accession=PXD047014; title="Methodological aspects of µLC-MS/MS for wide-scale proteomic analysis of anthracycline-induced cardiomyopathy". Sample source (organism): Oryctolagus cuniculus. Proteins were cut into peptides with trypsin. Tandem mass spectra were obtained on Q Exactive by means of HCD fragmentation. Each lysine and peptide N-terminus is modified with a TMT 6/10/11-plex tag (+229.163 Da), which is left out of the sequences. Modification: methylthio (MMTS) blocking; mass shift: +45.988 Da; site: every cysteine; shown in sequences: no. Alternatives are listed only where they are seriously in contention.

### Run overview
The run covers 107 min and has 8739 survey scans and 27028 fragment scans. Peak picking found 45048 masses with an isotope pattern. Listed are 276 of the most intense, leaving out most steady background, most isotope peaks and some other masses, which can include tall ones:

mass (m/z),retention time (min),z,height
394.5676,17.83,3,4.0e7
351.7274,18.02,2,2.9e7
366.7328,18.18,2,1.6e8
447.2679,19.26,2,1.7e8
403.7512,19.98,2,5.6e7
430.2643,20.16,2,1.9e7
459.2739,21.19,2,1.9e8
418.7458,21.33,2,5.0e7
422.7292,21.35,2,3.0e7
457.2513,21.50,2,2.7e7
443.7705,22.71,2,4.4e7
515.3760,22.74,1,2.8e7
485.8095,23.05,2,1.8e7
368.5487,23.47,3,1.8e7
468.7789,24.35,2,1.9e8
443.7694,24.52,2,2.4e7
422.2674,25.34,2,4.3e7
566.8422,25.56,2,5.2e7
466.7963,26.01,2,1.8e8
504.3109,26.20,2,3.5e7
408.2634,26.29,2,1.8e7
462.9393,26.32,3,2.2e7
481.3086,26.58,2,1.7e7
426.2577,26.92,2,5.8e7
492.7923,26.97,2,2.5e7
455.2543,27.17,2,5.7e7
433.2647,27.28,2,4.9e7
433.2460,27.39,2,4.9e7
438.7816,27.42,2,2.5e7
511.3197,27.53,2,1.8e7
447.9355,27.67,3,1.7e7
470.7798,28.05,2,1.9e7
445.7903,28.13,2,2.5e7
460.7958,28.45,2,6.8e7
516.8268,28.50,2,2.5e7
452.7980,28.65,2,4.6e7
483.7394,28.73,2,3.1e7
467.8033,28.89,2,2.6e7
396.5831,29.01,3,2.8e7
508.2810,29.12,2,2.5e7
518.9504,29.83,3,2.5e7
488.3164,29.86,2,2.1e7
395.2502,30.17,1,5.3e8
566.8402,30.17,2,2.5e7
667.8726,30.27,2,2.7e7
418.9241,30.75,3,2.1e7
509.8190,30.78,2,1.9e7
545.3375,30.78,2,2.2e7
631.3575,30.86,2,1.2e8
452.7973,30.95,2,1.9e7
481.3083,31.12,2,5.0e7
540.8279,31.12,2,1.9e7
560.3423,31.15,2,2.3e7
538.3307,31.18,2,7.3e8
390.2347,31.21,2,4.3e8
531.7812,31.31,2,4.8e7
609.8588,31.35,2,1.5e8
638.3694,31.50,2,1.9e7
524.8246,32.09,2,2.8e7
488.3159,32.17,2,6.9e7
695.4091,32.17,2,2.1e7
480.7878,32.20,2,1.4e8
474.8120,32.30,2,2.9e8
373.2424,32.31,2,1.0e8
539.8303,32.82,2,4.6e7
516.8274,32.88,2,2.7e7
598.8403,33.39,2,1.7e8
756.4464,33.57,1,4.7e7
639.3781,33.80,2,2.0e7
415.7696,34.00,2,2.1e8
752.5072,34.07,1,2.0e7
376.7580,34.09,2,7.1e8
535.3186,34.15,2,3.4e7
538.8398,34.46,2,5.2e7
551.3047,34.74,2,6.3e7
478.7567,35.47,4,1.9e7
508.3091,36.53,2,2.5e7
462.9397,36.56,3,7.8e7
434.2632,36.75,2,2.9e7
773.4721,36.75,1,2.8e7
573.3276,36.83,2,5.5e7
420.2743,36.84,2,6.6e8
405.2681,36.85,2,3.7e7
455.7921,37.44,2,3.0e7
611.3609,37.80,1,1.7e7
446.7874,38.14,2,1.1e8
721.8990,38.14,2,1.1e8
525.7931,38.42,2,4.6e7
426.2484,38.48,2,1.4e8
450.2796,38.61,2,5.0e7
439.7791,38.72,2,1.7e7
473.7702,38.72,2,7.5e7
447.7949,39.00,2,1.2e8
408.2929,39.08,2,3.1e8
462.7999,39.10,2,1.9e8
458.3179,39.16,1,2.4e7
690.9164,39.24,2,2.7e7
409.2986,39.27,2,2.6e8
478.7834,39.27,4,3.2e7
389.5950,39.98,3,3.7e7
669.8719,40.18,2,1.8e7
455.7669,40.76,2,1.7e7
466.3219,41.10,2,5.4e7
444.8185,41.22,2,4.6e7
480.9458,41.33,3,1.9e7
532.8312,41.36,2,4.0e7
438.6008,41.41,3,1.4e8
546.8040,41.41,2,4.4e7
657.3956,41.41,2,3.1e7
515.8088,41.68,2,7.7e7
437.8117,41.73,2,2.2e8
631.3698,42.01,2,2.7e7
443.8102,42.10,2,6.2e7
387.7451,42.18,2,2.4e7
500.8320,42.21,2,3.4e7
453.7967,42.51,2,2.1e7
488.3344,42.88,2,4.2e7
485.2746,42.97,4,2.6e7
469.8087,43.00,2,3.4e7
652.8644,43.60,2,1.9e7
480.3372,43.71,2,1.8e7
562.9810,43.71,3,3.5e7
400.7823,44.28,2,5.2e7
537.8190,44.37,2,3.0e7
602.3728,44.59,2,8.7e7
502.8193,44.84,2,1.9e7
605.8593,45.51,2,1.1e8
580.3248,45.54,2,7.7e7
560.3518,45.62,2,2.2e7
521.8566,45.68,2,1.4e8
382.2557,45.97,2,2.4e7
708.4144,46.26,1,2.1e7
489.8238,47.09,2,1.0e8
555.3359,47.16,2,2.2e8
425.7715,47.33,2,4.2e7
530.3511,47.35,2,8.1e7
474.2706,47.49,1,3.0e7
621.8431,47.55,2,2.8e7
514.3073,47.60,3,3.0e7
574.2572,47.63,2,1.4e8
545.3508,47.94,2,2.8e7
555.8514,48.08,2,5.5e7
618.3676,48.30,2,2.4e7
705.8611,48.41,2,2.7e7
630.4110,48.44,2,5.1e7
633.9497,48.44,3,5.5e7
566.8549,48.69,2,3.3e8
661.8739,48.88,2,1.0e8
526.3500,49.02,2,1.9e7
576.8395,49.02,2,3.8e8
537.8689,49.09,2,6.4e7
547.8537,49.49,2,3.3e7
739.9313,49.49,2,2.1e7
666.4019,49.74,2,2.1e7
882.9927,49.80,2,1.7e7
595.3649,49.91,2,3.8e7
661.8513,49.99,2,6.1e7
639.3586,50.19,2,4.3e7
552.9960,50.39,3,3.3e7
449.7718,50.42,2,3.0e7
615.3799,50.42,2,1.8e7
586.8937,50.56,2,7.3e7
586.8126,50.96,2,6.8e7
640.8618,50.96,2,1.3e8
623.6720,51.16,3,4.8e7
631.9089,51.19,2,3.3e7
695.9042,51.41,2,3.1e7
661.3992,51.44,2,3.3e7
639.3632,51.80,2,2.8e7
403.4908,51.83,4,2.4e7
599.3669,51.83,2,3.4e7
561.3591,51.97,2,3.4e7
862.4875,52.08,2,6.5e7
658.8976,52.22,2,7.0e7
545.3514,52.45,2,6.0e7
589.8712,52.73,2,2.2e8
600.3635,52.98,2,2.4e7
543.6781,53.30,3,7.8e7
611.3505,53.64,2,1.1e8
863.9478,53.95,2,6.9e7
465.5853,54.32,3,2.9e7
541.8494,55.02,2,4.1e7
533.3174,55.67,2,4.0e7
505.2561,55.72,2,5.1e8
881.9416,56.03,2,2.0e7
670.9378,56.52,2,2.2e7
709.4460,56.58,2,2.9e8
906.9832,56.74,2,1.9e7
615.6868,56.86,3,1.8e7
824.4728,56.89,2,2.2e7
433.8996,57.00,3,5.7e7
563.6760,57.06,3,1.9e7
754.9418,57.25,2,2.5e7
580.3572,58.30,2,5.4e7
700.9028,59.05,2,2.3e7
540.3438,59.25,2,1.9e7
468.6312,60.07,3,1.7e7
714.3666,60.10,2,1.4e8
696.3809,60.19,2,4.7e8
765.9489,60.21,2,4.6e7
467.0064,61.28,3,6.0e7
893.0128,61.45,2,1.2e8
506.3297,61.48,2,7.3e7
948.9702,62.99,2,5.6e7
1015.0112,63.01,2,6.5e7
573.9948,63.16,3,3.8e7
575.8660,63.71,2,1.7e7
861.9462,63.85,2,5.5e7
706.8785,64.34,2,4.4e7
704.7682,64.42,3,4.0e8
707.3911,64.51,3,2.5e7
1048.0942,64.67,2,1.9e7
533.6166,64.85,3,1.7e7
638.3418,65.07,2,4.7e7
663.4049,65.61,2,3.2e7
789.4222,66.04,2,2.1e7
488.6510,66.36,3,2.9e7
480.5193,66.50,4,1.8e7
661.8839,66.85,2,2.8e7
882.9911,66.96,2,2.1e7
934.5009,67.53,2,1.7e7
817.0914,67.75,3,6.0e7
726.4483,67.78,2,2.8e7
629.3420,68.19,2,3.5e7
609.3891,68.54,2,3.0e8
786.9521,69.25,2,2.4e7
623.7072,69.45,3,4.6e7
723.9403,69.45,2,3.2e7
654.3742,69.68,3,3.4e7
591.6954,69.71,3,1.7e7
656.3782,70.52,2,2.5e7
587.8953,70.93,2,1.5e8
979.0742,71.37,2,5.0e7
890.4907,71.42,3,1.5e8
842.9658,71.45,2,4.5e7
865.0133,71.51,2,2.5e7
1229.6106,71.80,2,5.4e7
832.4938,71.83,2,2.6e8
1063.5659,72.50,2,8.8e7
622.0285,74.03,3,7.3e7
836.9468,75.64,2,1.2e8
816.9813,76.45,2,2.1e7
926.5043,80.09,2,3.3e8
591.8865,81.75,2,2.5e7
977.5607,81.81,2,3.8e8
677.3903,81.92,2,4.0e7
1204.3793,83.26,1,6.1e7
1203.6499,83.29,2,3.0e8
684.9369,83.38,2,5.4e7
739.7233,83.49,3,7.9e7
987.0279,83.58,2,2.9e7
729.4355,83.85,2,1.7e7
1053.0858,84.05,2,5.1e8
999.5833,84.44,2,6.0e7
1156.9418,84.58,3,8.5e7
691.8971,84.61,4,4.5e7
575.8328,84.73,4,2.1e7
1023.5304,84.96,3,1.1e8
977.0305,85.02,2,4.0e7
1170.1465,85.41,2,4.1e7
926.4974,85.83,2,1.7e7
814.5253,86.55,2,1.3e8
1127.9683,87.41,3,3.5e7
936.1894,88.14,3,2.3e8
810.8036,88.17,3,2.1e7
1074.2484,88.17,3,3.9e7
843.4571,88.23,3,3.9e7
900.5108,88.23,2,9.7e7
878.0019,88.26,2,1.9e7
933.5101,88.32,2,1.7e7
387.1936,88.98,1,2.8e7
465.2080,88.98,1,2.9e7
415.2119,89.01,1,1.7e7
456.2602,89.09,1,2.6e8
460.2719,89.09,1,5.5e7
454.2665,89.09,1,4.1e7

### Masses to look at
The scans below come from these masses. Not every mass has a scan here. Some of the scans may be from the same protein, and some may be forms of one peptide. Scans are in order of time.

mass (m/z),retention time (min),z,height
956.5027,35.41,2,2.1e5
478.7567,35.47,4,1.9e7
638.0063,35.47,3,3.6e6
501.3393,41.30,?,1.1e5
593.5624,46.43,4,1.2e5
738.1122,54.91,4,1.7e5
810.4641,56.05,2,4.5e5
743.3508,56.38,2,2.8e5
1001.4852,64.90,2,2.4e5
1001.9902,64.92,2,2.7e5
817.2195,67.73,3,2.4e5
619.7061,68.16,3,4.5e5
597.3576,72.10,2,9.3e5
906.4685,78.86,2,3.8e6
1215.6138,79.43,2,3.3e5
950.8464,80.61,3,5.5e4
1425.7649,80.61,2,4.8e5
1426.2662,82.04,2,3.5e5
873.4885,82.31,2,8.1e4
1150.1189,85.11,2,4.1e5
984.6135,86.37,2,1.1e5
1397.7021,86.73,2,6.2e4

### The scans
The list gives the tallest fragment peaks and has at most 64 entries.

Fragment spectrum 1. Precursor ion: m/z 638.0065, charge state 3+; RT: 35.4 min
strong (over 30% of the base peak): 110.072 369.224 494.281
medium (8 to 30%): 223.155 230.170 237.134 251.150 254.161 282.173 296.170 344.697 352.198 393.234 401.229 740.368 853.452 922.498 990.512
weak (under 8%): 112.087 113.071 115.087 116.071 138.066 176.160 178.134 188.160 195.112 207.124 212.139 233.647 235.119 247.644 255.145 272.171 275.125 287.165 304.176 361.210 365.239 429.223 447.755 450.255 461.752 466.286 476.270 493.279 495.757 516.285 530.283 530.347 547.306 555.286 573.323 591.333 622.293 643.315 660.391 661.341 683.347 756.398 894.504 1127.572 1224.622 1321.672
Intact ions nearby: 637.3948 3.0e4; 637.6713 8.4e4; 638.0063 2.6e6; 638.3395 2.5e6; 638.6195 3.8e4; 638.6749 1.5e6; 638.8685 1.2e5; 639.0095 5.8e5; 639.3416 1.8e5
What each peak is: 116.07 = y1 +P, 272.17 = y2 +R, 369.22 = y3 +P, 555.29 = y5 +GE, 683.35 = y6 +Q, 740.37 = y7 +G, 853.45 = y8 +L, 990.51 = y9 +H, 495.76 = y9 2+, 1127.57 = y10 +H, 1224.62 = y11 +P, 1321.67 = y12 +P, 661.34 = y12 2+, 393.23 = b1 +Y, 494.28 = b2 +T, 591.33 = b3 +P, 922.50 = b6 +PPH, 461.75 = b6 2+, 530.28 = b7 2+ +H, 254.16 = y2-H2O, 255.15 = y2-NH3, 352.20 = y3-NH3, 476.27 = b2-H2O, 573.32 = b3-H2O, 365.24 = a1, 466.29 = a2, 894.50 = a6, 195.11 = int. PP, 207.12 = int. PH-CO, 223.16 = int. HL-CO, 235.12 = int. PH, 251.15 = int. HL, 275.13 = int. HH, 429.22 = int. PPPH, 110.07 = immonium H, 112.09 = immonium R-NH3, 230.17 = tag ion
Top hit: YTPPPHHLGQGEPRP
Estimated probability: 99%
Other possibilities: -

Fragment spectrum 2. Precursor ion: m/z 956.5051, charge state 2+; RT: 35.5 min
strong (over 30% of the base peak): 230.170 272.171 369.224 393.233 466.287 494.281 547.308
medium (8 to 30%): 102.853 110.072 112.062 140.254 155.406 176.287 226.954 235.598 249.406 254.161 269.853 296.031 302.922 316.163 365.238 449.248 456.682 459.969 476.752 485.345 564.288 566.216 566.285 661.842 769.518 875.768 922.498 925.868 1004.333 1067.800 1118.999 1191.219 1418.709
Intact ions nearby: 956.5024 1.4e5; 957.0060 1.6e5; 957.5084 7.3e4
Same neutral mass as scan 1, at another charge and at about the same time. The peaks in common include that scan's b1, b2, b6, y2 and y3.
What each peak is: 272.17 = y2 +RP, 369.22 = y3 +P, 564.29 = y10 2+, 393.23 = b1 +Y, 494.28 = b2 +T, 922.50 = b6, 254.16 = y2-H2O, 365.24 = a1, 466.29 = a2, 566.29 = int. PPPHH, 110.07 = immonium H, 230.17 = tag ion
Top hit: YTPPPHHLGQGEPRP
Estimated probability: 90%
Other possibilities: -

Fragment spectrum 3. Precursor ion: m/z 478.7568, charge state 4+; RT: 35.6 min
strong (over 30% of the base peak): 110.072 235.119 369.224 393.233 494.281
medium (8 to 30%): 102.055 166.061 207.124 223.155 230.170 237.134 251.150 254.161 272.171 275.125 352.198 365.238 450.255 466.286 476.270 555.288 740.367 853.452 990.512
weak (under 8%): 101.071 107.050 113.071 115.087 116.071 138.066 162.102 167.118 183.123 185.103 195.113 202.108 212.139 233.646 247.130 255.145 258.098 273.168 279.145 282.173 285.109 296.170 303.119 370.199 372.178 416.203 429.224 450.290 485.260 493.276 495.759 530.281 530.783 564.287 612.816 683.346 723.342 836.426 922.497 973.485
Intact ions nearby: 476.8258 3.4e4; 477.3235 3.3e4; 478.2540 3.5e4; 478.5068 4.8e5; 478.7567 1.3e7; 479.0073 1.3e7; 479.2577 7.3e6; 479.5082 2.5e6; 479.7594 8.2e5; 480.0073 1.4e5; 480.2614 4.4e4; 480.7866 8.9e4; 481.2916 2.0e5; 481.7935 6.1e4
The same neutral mass as scan 1, at another charge and at about the same time. The peaks in common include that scan's y2, y3, y5, y6, y7, y8, y9 and y9 2+.
What each peak is: 116.07 = y1 +P, 272.17 = y2 +R, 369.22 = y3 +P, 555.29 = y5 +GE, 683.35 = y6 +Q, 740.37 = y7 +G, 853.45 = y8 +L, 990.51 = y9 +H, 495.76 = y9 2+, 564.29 = y10 2+ +H, 612.82 = y11 2+ +P, 393.23 = b1 +Y, 494.28 = b2 +T, 922.50 = b6, 530.28 = b7 2+ +H, 254.16 = y2-H2O, 255.15 = y2-NH3, 352.20 = y3-NH3, 723.34 = y7-NH3, 836.43 = y8-NH3, 973.49 = y9-NH3, 476.27 = b2-H2O, 365.24 = a1, 466.29 = a2, 167.12 = int. PP-CO, 195.11 = int. PP, 207.12 = int. PH-CO, 223.16 = int. HL-CO, 235.12 = int. PH, 247.13 = int. HH-CO, 251.15 = int. HL, 275.13 = int. HH, 372.18 = int. PHH, 429.22 = int. PPPH, 485.26 = int. PHHL, 101.07 = immonium Q, 102.06 = immonium E, 110.07 = immonium H, 230.17 = tag ion, 530.78 = b7 2+ iso1
Top hit: YTPPPHHLGQGEPRP
Estimated probability: 99%
Other possibilities: -

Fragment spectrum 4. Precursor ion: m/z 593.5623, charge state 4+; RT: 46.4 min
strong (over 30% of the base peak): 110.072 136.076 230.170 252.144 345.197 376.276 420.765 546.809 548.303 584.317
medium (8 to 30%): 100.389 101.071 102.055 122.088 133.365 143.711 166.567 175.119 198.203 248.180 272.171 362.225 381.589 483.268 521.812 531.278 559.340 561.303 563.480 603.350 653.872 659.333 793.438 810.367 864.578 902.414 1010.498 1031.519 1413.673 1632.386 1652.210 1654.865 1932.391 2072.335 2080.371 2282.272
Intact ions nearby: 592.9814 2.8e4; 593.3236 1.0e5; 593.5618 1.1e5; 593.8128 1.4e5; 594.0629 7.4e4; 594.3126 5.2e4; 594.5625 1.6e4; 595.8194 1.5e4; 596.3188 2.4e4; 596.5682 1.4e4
What each peak is: 175.12 = y1 +R, 272.17 = y2 +P, 483.27 = y4 +PN, 420.77 = y5 2+ +K, 546.81 = y7 2+ +HD, 603.35 = y8 2+ +I, 653.87 = y9 2+ +T, 345.20 = b1 +D, 531.28 = b2 +W, 659.33 = b3 +Q, 902.41 = b6 +EGG, 101.07 = immonium Q, 102.06 = immonium E, 110.07 = immonium H, 136.08 = immonium Y, 230.17 = tag ion
Top hit: DWQEGGYTIHDKPNPR
Estimated probability: 99%
Other possibilities: -

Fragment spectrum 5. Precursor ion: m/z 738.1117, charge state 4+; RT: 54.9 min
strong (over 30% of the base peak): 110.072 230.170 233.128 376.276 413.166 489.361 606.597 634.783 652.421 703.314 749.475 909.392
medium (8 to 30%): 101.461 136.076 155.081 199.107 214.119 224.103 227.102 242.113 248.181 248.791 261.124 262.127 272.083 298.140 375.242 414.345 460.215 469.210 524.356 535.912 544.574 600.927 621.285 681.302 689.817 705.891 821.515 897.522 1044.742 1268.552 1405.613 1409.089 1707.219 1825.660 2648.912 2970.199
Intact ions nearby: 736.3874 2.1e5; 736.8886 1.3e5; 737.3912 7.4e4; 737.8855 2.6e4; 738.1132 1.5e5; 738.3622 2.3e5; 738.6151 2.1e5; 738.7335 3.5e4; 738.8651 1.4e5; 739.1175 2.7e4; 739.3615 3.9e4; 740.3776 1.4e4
What each peak is: 376.28 = y1 +K, 489.36 = y2 +L, 652.42 = y3 +Y, 749.48 = y4 +P, 375.24 = y4 2+, 1268.55 = b8, 634.78 = b8 2+, 1405.61 = b9 +H, 703.31 = b9 2+, 469.21 = b9 3+, 544.57 = b11 3+ +PE, 909.39 = b13 2+ +AD, 606.60 = b13 3+, 681.30 = b3-NH3, 155.08 = int. PG, 199.11 = int. PE-CO, 224.10 = int. PGS-H2O, 227.10 = int. PE, 233.13 = int. PY-CO, 242.11 = int. PGS, 261.12 = int. PY, 298.14 = int. PEA, 413.17 = int. PEAD, 110.07 = immonium H, 136.08 = immonium Y, 230.17 = tag ion
Top hit: YCRPESQEHPEADPGSAAPYLK
Estimated probability: 90%
Other possibilities: -

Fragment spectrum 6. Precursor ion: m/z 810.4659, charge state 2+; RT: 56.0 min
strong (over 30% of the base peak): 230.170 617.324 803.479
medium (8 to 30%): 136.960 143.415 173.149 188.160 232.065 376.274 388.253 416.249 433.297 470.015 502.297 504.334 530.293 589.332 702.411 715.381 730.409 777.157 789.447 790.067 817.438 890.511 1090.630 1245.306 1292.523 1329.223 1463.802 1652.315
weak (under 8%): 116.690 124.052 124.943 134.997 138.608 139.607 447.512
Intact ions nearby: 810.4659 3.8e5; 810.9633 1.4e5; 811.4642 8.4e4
What each peak is: 376.27 = y1 +K, 433.30 = y2 +G, 504.33 = y3 +A, 803.48 = y6 +PTT, 890.51 = y7 +S, 502.30 = y8 2+ +I, 1090.63 = y9 +S, 416.25 = b1 +W, 530.29 = b2 +N, 617.32 = b3 +S, 730.41 = b4 +I, 817.44 = b5 +S, 388.25 = a1, 589.33 = a3, 702.41 = a4, 789.45 = a5, 230.17 = tag ion
Top hit: WNSISPTTAGK
Estimated probability: 99%
Other possibilities: -

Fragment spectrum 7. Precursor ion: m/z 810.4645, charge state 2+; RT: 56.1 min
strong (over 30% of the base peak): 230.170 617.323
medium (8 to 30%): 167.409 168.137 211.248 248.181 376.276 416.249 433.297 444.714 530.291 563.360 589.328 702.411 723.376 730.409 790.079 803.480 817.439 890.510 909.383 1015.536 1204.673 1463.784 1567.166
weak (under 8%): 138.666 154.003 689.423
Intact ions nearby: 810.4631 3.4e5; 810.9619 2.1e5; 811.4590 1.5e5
Same precursor as scan 6 and at about the same time. Shared peaks include scan 6's b2, b3, b4, b5, y1, y2, y6 and y7.
What each peak is: 376.28 = y1 +K, 433.30 = y2 +G, 803.48 = y6, 890.51 = y7 +S, 1204.67 = y10 +NSI, 416.25 = b1 +W, 530.29 = b2 +N, 617.32 = b3 +S, 730.41 = b4 +I, 817.44 = b5 +S, 1015.54 = b7 +PT, 589.33 = a3, 702.41 = a4, 230.17 = tag ion
Top hit: WNSISPTTAGK
Estimated probability: 99%
Other possibilities: -

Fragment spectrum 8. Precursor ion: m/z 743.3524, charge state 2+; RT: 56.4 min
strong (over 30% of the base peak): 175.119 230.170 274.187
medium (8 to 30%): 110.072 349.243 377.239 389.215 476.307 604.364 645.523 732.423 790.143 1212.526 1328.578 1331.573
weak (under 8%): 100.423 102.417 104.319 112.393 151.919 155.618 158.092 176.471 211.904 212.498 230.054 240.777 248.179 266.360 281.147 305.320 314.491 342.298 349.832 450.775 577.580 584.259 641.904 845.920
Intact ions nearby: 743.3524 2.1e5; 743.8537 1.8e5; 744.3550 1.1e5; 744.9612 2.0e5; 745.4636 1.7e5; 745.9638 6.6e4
What each peak is: 175.12 = y1 +R, 274.19 = y2 +V, 389.22 = y3 +D, 377.24 = b1 +F, 476.31 = b2 +V, 604.36 = b3 +Q, 732.42 = b4 +Q, 1212.53 = b8, 158.09 = y1-NH3, 349.24 = a1, 230.17 = tag ion
Top hit: FVQQCTDDVR
Estimated probability: 90%
Other possibilities: -

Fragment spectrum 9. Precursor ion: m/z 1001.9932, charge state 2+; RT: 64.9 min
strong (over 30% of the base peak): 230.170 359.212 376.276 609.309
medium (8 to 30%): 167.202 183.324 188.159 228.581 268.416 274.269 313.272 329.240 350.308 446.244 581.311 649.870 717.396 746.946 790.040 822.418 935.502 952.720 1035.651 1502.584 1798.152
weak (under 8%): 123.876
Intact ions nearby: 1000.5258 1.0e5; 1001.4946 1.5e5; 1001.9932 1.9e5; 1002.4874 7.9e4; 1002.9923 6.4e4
What each peak is: 376.28 = y1 +K, 717.40 = y4 +PED, 359.21 = b1 +E, 446.24 = b2 +S, 609.31 = b3 +Y, 822.42 = b5 +VN, 935.50 = b6 +L, 581.31 = a3, 230.17 = tag ion
Top hit: ESYVNLCSNPEDK isolated at M+1
Estimated probability: 99%
Other possibilities: -

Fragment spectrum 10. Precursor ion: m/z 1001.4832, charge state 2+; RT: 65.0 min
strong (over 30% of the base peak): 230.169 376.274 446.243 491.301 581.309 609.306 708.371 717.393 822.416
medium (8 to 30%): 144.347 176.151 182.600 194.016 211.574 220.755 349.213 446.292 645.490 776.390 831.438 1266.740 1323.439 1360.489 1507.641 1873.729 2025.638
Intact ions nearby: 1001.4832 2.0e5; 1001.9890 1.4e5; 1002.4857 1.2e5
What each peak is: 376.27 = y1 +K, 491.30 = y2 +D, 717.39 = y4 +PE, 831.44 = y5 +N, 446.24 = b2 +ES, 609.31 = b3 +Y, 708.37 = b4 +V, 822.42 = b5 +N, 581.31 = a3, 230.17 = tag ion
Top hit: ESYVNLCSNPEDK
Estimated probability: 90%
Other possibilities: -

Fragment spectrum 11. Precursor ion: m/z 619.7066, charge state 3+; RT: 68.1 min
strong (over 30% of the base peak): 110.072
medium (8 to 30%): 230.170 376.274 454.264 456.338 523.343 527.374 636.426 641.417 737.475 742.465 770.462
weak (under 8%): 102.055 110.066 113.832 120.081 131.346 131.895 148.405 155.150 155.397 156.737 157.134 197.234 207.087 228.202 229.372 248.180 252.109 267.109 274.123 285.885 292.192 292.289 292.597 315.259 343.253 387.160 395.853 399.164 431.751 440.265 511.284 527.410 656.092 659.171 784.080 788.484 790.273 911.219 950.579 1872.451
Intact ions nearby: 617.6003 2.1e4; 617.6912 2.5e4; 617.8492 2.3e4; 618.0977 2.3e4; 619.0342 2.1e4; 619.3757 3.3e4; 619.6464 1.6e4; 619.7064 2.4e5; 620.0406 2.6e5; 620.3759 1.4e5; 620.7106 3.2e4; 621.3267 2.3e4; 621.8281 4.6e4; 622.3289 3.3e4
What each peak is: 376.27 = y1 +K, 523.34 = y2 +F, 636.43 = y3 +L, 737.48 = y4 +T, 950.58 = y6 +NV, 343.25 = b1 +I, 456.34 = b2 +L, 527.37 = b3 +A, 641.42 = b4 +N, 770.46 = b5 +E, 454.26 = b6 2+ +H, 511.28 = b7 2+ +N, 315.26 = a1, 742.47 = a5, 252.11 = int. HN, 267.11 = int. EH, 102.06 = immonium E, 110.07 = immonium H, 120.08 = immonium F, 230.17 = tag ion
Top hit: ILANEHNVTLFK
Estimated probability: 99%
Other possibilities: -

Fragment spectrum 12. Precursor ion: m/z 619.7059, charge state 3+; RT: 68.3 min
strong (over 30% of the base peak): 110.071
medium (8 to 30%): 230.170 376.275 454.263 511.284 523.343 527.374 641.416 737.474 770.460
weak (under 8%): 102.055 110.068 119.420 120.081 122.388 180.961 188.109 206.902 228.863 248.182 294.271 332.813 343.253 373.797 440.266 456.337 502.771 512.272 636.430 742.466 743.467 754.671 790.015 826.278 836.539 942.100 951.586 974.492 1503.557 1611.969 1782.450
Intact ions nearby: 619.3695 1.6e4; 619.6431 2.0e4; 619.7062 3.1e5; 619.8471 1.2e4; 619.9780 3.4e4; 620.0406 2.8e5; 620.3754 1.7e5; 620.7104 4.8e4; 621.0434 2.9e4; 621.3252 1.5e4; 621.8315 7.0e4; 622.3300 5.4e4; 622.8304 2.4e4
The same precursor as scan 11 and at about the same time. Recurring here: scan 11's b4, b5, b6 2+, b7 2+, y1, y2, y3 and y4.
What each peak is: 376.28 = y1 +K, 523.34 = y2 +F, 636.43 = y3 +L, 737.47 = y4 +T, 836.54 = y5 +V, 343.25 = b1 +I, 456.34 = b2 +L, 527.37 = b3 +A, 641.42 = b4 +N, 770.46 = b5 +E, 454.26 = b6 2+ +H, 511.28 = b7 2+ +N, 502.77 = b7-NH3 2+, 742.47 = a5, 102.06 = immonium E, 110.07 = immonium H, 120.08 = immonium F, 230.17 = tag ion
Top hit: ILANEHNVTLFK
Estimated probability: 99%
Other possibilities: -

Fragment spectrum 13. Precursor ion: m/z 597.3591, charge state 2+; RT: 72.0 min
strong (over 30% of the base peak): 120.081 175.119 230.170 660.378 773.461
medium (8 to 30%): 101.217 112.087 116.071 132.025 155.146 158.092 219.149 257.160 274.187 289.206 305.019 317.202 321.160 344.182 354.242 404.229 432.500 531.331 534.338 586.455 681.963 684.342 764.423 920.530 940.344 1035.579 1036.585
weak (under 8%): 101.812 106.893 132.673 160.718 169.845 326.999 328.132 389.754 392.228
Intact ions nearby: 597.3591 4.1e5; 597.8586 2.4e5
What each peak is: 175.12 = y1 +R, 274.19 = y2 +V, 534.34 = y4 +LF, 764.42 = y6 +TE, 317.20 = b1 +S, 531.33 = b3 +LT, 660.38 = b4 +E, 773.46 = b5 +L, 920.53 = b6 +F, 158.09 = y1-NH3, 257.16 = y2-NH3, 404.23 = y3-NH3, 289.21 = a1, 344.18 = int. LTE, 112.09 = immonium R-NH3, 120.08 = immonium F, 230.17 = tag ion
Top hit: SLTELFVR
Estimated probability: 99%
Other possibilities: -

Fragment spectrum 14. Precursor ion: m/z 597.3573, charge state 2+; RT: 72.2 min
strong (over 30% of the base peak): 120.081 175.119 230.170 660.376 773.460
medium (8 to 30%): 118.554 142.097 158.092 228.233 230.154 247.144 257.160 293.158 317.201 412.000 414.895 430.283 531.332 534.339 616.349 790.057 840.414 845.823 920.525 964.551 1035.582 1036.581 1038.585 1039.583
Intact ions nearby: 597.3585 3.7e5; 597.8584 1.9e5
The same precursor as scan 13 and at about the same time. Recurring here: scan 13's b1, b3, b4, b5, b6, y1 and y4.
What each peak is: 175.12 = y1 +R, 534.34 = y4 +LFV, 317.20 = b1 +S, 430.28 = b2 +L, 531.33 = b3 +T, 660.38 = b4 +E, 773.46 = b5 +L, 920.53 = b6 +F, 158.09 = y1-NH3, 257.16 = y2-NH3, 247.14 = int. FV, 120.08 = immonium F, 230.17 = tag ion
Top hit: SLTELFVR
Estimated probability: 99%
Other possibilities: -

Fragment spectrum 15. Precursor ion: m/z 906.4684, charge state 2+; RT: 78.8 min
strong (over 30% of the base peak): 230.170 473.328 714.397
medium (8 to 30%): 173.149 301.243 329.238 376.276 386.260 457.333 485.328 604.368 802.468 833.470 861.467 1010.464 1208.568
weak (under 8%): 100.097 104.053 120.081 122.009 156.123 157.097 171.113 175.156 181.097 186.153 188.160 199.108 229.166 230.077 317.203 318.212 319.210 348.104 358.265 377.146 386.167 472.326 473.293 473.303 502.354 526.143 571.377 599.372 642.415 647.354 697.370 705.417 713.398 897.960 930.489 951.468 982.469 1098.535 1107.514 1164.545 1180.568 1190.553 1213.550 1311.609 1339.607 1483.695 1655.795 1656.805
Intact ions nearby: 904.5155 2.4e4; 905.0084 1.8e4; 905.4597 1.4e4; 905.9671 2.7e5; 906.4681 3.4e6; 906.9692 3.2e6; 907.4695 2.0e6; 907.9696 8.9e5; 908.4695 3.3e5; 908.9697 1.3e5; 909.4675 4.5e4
What each peak is: 376.28 = y1 +K, 473.33 = y2 +P, 604.37 = y3 +M, 705.42 = y4 +T, 802.47 = y5 +P, 951.47 = y6 +C, 1098.54 = y7 +F, 1483.70 = y11, 329.24 = b1 +V, 386.26 = b2 +G, 485.33 = b3 +V, 599.37 = b4 +N, 714.40 = b5 +D, 861.47 = b6 +F, 1010.46 = b7 +C, 1107.51 = b8 +P, 1208.57 = b9 +T, 1339.61 = b10 +M, 697.37 = b5-NH3, 1190.55 = b9-H2O, 301.24 = a1, 358.27 = a2, 457.33 = a3, 571.38 = a4, 833.47 = a6, 982.47 = a7, 1180.57 = a9, 1311.61 = a10, 897.96 = precursor-NH3 2+, 157.10 = int. GV, 171.11 = int. PT-CO, 181.10 = int. PT-H2O, 199.11 = int. PT, 230.08 = int. ND, 348.10 = int. CPT, 377.15 = int. NDF, 386.17 = int. GVND, 526.14 = int. NDFC, 104.05 = immonium M, 120.08 = immonium F, 230.17 = tag ion
Top hit: VGVNDFCPTMPK
Estimated probability: 99%
Other possibilities: -

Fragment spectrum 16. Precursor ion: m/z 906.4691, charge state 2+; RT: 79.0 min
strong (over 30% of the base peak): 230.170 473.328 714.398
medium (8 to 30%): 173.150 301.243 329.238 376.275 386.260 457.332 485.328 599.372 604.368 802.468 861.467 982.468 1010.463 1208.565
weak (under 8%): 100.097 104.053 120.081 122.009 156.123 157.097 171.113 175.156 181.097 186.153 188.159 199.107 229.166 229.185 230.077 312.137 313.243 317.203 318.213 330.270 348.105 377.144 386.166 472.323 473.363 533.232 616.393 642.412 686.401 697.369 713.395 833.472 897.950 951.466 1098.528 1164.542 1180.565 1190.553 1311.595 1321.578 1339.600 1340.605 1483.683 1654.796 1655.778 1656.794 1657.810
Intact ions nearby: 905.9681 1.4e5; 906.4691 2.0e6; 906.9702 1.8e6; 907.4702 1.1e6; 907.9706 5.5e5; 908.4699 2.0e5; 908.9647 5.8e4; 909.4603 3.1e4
The same precursor as scan 15 and at about the same time. Shared peaks include scan 15's b10, y1, y2, y3, y5, y6, y7 and y11.
What each peak is: 376.28 = y1 +K, 473.33 = y2 +P, 604.37 = y3 +M, 802.47 = y5 +PT, 951.47 = y6 +C, 1098.53 = y7 +F, 1483.68 = y11, 329.24 = b1 +V, 386.26 = b2 +G, 485.33 = b3 +V, 599.37 = b4 +N, 714.40 = b5 +D, 861.47 = b6 +F, 1010.46 = b7 +C, 1208.57 = b9 +PT, 1339.60 = b10 +M, 697.37 = b5-NH3, 1190.55 = b9-H2O, 301.24 = a1, 457.33 = a3, 686.40 = a5, 833.47 = a6, 982.47 = a7, 1180.57 = a9, 897.95 = precursor-NH3 2+, 157.10 = int. GV, 171.11 = int. PT-CO, 181.10 = int. PT-H2O, 199.11 = int. PT, 230.08 = int. ND, 348.11 = int. CPT, 377.14 = int. NDF, 386.17 = int. GVND, 104.05 = immonium M, 120.08 = immonium F, 230.17 = tag ion, 1340.61 = b10 iso1
Top hit: VGVNDFCPTMPK
Estimated probability: 99%
Other possibilities: -

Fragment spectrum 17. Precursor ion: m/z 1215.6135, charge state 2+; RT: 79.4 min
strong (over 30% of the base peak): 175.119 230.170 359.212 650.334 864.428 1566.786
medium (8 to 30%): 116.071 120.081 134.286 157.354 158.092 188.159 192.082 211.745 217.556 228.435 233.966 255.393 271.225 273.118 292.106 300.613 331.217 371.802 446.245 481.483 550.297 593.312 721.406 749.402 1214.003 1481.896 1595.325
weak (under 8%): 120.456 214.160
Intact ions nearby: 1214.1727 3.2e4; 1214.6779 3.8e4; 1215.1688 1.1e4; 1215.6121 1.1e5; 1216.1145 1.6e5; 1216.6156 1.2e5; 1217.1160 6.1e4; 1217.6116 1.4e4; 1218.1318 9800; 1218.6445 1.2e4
What each peak is: 175.12 = y1 +R, 550.30 = y4 +FLD, 1566.79 = y13, 359.21 = b1 +E, 446.25 = b2 +S, 593.31 = b3 +F, 650.33 = b4 +G, 749.40 = b5 +V, 864.43 = b6 +D, 158.09 = y1-NH3, 273.12 = y2-NH3, 331.22 = a1, 721.41 = a5, 120.08 = immonium F, 230.17 = tag ion
Top hit: ESFGVDPVTSQNVQYFLDR
Estimated probability: 90%
Other possibilities: -

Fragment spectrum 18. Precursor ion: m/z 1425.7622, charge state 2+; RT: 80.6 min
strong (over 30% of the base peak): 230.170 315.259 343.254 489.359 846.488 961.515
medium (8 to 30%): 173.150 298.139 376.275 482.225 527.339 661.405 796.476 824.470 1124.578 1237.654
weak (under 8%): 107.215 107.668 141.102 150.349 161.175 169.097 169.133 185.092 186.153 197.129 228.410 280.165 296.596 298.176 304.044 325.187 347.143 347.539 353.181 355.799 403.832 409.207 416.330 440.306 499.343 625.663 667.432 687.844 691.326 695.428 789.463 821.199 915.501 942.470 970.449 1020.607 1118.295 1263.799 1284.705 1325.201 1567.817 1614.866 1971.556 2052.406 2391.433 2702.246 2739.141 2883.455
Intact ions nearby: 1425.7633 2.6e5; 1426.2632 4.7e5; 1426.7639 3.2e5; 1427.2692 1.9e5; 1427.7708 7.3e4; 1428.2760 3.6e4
What each peak is: 376.28 = y1 +K, 489.36 = y2 +L, 661.41 = y4 +GD, 789.46 = y5 +Q, 846.49 = y6 +G, 961.52 = y7 +N[Deamidated], 1124.58 = y8 +Y, 1237.65 = y9 +L, 343.25 = b1 +L, 440.31 = b2 +P, 527.34 = b3 +S, 695.43 = b5 +PA, 824.47 = b6 +E, 1284.71 = b10, 315.26 = a1, 499.34 = a3, 667.43 = a5, 796.48 = a6, 141.10 = int. PA-CO, 169.10 = int. PA, 169.13 = int. PV-CO, 185.09 = int. PS, 197.13 = int. PV, 280.17 = int. PVT-H2O, 298.14 = int. PAE, 298.18 = int. PVT, 353.18 = int. PSPA, 482.23 = int. PSPAE, 691.33 = int. PVTYTE, 230.17 = tag ion
Top hit: LPSPAEPVTYTEVLYN[Deamidated]GQGDLK
Estimated probability: 99%
Other possibilities: -

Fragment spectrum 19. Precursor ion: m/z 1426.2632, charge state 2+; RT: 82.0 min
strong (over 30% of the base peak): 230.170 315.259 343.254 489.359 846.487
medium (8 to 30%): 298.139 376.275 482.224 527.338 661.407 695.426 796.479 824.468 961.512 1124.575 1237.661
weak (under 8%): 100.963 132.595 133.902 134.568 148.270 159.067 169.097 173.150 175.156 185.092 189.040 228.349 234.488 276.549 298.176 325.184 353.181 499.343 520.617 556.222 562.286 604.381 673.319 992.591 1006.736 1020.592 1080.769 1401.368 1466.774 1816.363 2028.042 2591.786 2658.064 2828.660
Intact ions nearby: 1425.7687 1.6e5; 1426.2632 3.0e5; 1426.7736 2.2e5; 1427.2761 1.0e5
What each peak is: 376.28 = y1 +K, 489.36 = y2 +L, 604.38 = y3 +D, 661.41 = y4 +G, 846.49 = y6 +GQ, 961.51 = y7 +N[Deamidated], 1124.58 = y8 +Y, 1237.66 = y9 +L, 343.25 = b1 +L, 527.34 = b3 +PS, 695.43 = b5 +PA, 824.47 = b6 +E, 1020.59 = b8 +PV, 315.26 = a1, 499.34 = a3, 796.48 = a6, 992.59 = a8, 169.10 = int. PA, 185.09 = int. PS, 298.14 = int. PAE, 298.18 = int. PVT, 353.18 = int. PSPA, 482.22 = int. PSPAE, 562.29 = int. PVTYT, 230.17 = tag ion
Top hit: LPSPAEPVTYTEVLYN[Deamidated]GQGDLK isolated at M+1
Estimated probability: 90%
Other possibilities: -

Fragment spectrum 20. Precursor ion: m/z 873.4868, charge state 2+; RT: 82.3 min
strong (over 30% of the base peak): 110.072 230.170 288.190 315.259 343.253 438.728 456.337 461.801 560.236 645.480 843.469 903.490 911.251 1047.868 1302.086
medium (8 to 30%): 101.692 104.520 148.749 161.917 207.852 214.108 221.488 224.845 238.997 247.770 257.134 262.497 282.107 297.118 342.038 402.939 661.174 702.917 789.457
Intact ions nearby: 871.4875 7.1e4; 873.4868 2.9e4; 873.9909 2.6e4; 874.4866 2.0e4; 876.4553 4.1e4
What each peak is: 843.47 = y8, 343.25 = b1 +L, 456.34 = b2 +L, 903.49 = b7, 315.26 = a1, 230.17 = tag ion
Top hit: LLLCGGAPLSAATQR
Estimated probability: 60%
Other possibilities: -

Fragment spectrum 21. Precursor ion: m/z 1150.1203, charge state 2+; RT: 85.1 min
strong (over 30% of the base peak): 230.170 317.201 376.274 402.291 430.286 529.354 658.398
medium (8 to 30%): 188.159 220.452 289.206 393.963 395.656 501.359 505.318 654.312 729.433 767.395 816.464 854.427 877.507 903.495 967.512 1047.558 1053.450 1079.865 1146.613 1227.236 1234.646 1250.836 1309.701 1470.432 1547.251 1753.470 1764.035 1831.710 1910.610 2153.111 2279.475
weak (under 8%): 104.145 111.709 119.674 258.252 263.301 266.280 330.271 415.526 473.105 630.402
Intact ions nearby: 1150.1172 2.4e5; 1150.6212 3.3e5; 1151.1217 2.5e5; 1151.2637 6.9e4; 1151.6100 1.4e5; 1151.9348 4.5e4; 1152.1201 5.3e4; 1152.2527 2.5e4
What each peak is: 376.27 = y1 +K, 505.32 = y2 +E, 654.31 = y3 +C, 767.40 = y4 +L, 854.43 = y5 +S, 967.51 = y6 +L, 1309.70 = y10, 317.20 = b1 +S, 430.29 = b2 +L, 529.35 = b3 +V, 658.40 = b4 +E, 729.43 = b5 +A, 816.46 = b6 +S, 903.50 = b7 +S, 1047.56 = b9 +SG, 1146.61 = b10 +V, 289.21 = a1, 402.29 = a2, 501.36 = a3, 630.40 = a4, 230.17 = tag ion
Top hit: SLVEASSSGVSVLSLCEK
Estimated probability: 99%
Other possibilities: -

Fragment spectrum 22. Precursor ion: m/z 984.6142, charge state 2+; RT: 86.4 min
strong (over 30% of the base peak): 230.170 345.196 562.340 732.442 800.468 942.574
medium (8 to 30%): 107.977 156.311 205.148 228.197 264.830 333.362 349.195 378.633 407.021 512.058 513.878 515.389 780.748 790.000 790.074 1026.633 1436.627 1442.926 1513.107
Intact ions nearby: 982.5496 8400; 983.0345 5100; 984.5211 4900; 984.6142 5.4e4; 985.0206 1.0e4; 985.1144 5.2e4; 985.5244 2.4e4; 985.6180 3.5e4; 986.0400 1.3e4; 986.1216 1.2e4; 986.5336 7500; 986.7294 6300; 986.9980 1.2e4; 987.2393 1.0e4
What each peak is: 562.34 = y3 +GEK, 732.44 = y5 +GI, 942.57 = y7 +PL, 345.20 = b1 +N[Deamidated], 800.47 = b6, 1026.63 = b8 +IL, 230.17 = tag ion
Top hit: N[Deamidated]LAGTLILPLGIGEK
Estimated probability: 75%
Other possibilities: -

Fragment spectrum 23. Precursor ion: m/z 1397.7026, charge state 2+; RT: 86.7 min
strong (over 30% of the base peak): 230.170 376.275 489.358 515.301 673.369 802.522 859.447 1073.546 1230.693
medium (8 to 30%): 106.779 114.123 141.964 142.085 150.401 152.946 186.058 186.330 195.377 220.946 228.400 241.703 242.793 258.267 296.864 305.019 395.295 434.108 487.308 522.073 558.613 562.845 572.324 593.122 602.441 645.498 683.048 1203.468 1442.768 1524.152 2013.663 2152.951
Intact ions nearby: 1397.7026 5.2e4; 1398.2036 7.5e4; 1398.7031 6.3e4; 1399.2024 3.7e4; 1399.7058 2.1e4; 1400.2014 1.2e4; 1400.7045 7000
What each peak is: 376.28 = y1 +K, 489.36 = y2 +L, 602.44 = y3 +I, 802.52 = y5 +AE, 1230.69 = y9, 515.30 = b3 +GVE, 572.32 = b4 +G, 673.37 = b5 +T, 859.45 = b6 +W, 1073.55 = b8 +VD, 487.31 = a3, 230.17 = tag ion
Top hit: GVEGTWVDICNDPAMEAEILK
Estimated probability: 99%
Other possibilities: -

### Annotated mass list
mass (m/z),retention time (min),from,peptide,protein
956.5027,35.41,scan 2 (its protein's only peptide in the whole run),YTPPPHHLGQGEPRP,NDUFS5 (rests on one peptide)
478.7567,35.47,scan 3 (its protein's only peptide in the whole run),YTPPPHHLGQGEPRP,NDUFS5 (rests on one peptide)
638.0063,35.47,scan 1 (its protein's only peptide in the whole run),YTPPPHHLGQGEPRP,NDUFS5 (rests on one peptide)
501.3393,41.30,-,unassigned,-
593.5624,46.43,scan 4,DWQEGGYTIHDKPNPR,ACSL4
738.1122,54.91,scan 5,YCRPESQEHPEADPGSAAPYLK,STAT3
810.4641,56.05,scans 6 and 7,WNSISPTTAGK,Metadherin (A0A5F9CJY6)
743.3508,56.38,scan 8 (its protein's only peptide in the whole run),FVQQCTDDVR,Coactosin-like protein (A0A5F9CDG0) (rests on one peptide)
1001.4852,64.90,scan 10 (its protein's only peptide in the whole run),ESYVNLCSNPEDK,CUL5 (rests on one peptide)
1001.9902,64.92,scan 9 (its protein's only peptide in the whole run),ESYVNLCSNPEDK isolated at M+1,CUL5 (rests on one peptide)
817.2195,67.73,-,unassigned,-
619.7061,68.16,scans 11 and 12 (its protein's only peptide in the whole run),ILANEHNVTLFK,IPO5 (rests on one peptide)
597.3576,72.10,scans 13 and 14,SLTELFVR,TRNT1
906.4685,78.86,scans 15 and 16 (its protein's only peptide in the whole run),VGVNDFCPTMPK,ASPN (rests on one peptide)
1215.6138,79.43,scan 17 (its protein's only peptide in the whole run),ESFGVDPVTSQNVQYFLDR,Protein-serine/threonine kinase (G1SD87) (rests on one peptide)
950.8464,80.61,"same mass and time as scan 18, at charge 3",LPSPAEPVTYTEVLYN[Deamidated]GQGDLK,C1q domain-containing protein (G1TZA1)
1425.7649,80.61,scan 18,LPSPAEPVTYTEVLYN[Deamidated]GQGDLK,C1q domain-containing protein (G1TZA1)
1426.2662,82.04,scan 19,LPSPAEPVTYTEVLYN[Deamidated]GQGDLK isolated at M+1,C1q domain-containing protein (G1TZA1)
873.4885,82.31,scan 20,LLLCGGAPLSAATQR (uncertain),"a variant or close relative of ACSL4, if the peptide is right"
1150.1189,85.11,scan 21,SLVEASSSGVSVLSLCEK,PA2G4
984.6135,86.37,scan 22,N[Deamidated]LAGTLILPLGIGEK (uncertain),"C1q domain-containing protein (G1TZA1), if the peptide is right"
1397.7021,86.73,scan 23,GVEGTWVDICNDPAMEAEILK,ACSL4

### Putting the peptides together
- Scans 4 and 23: 2 peptides of long-chain-fatty-acid--CoA ligase (ACSL4, A0A5F9CM09). These scans cover residues 501-516 and 631-651 of its 711 residues. Scan 20 may belong here too.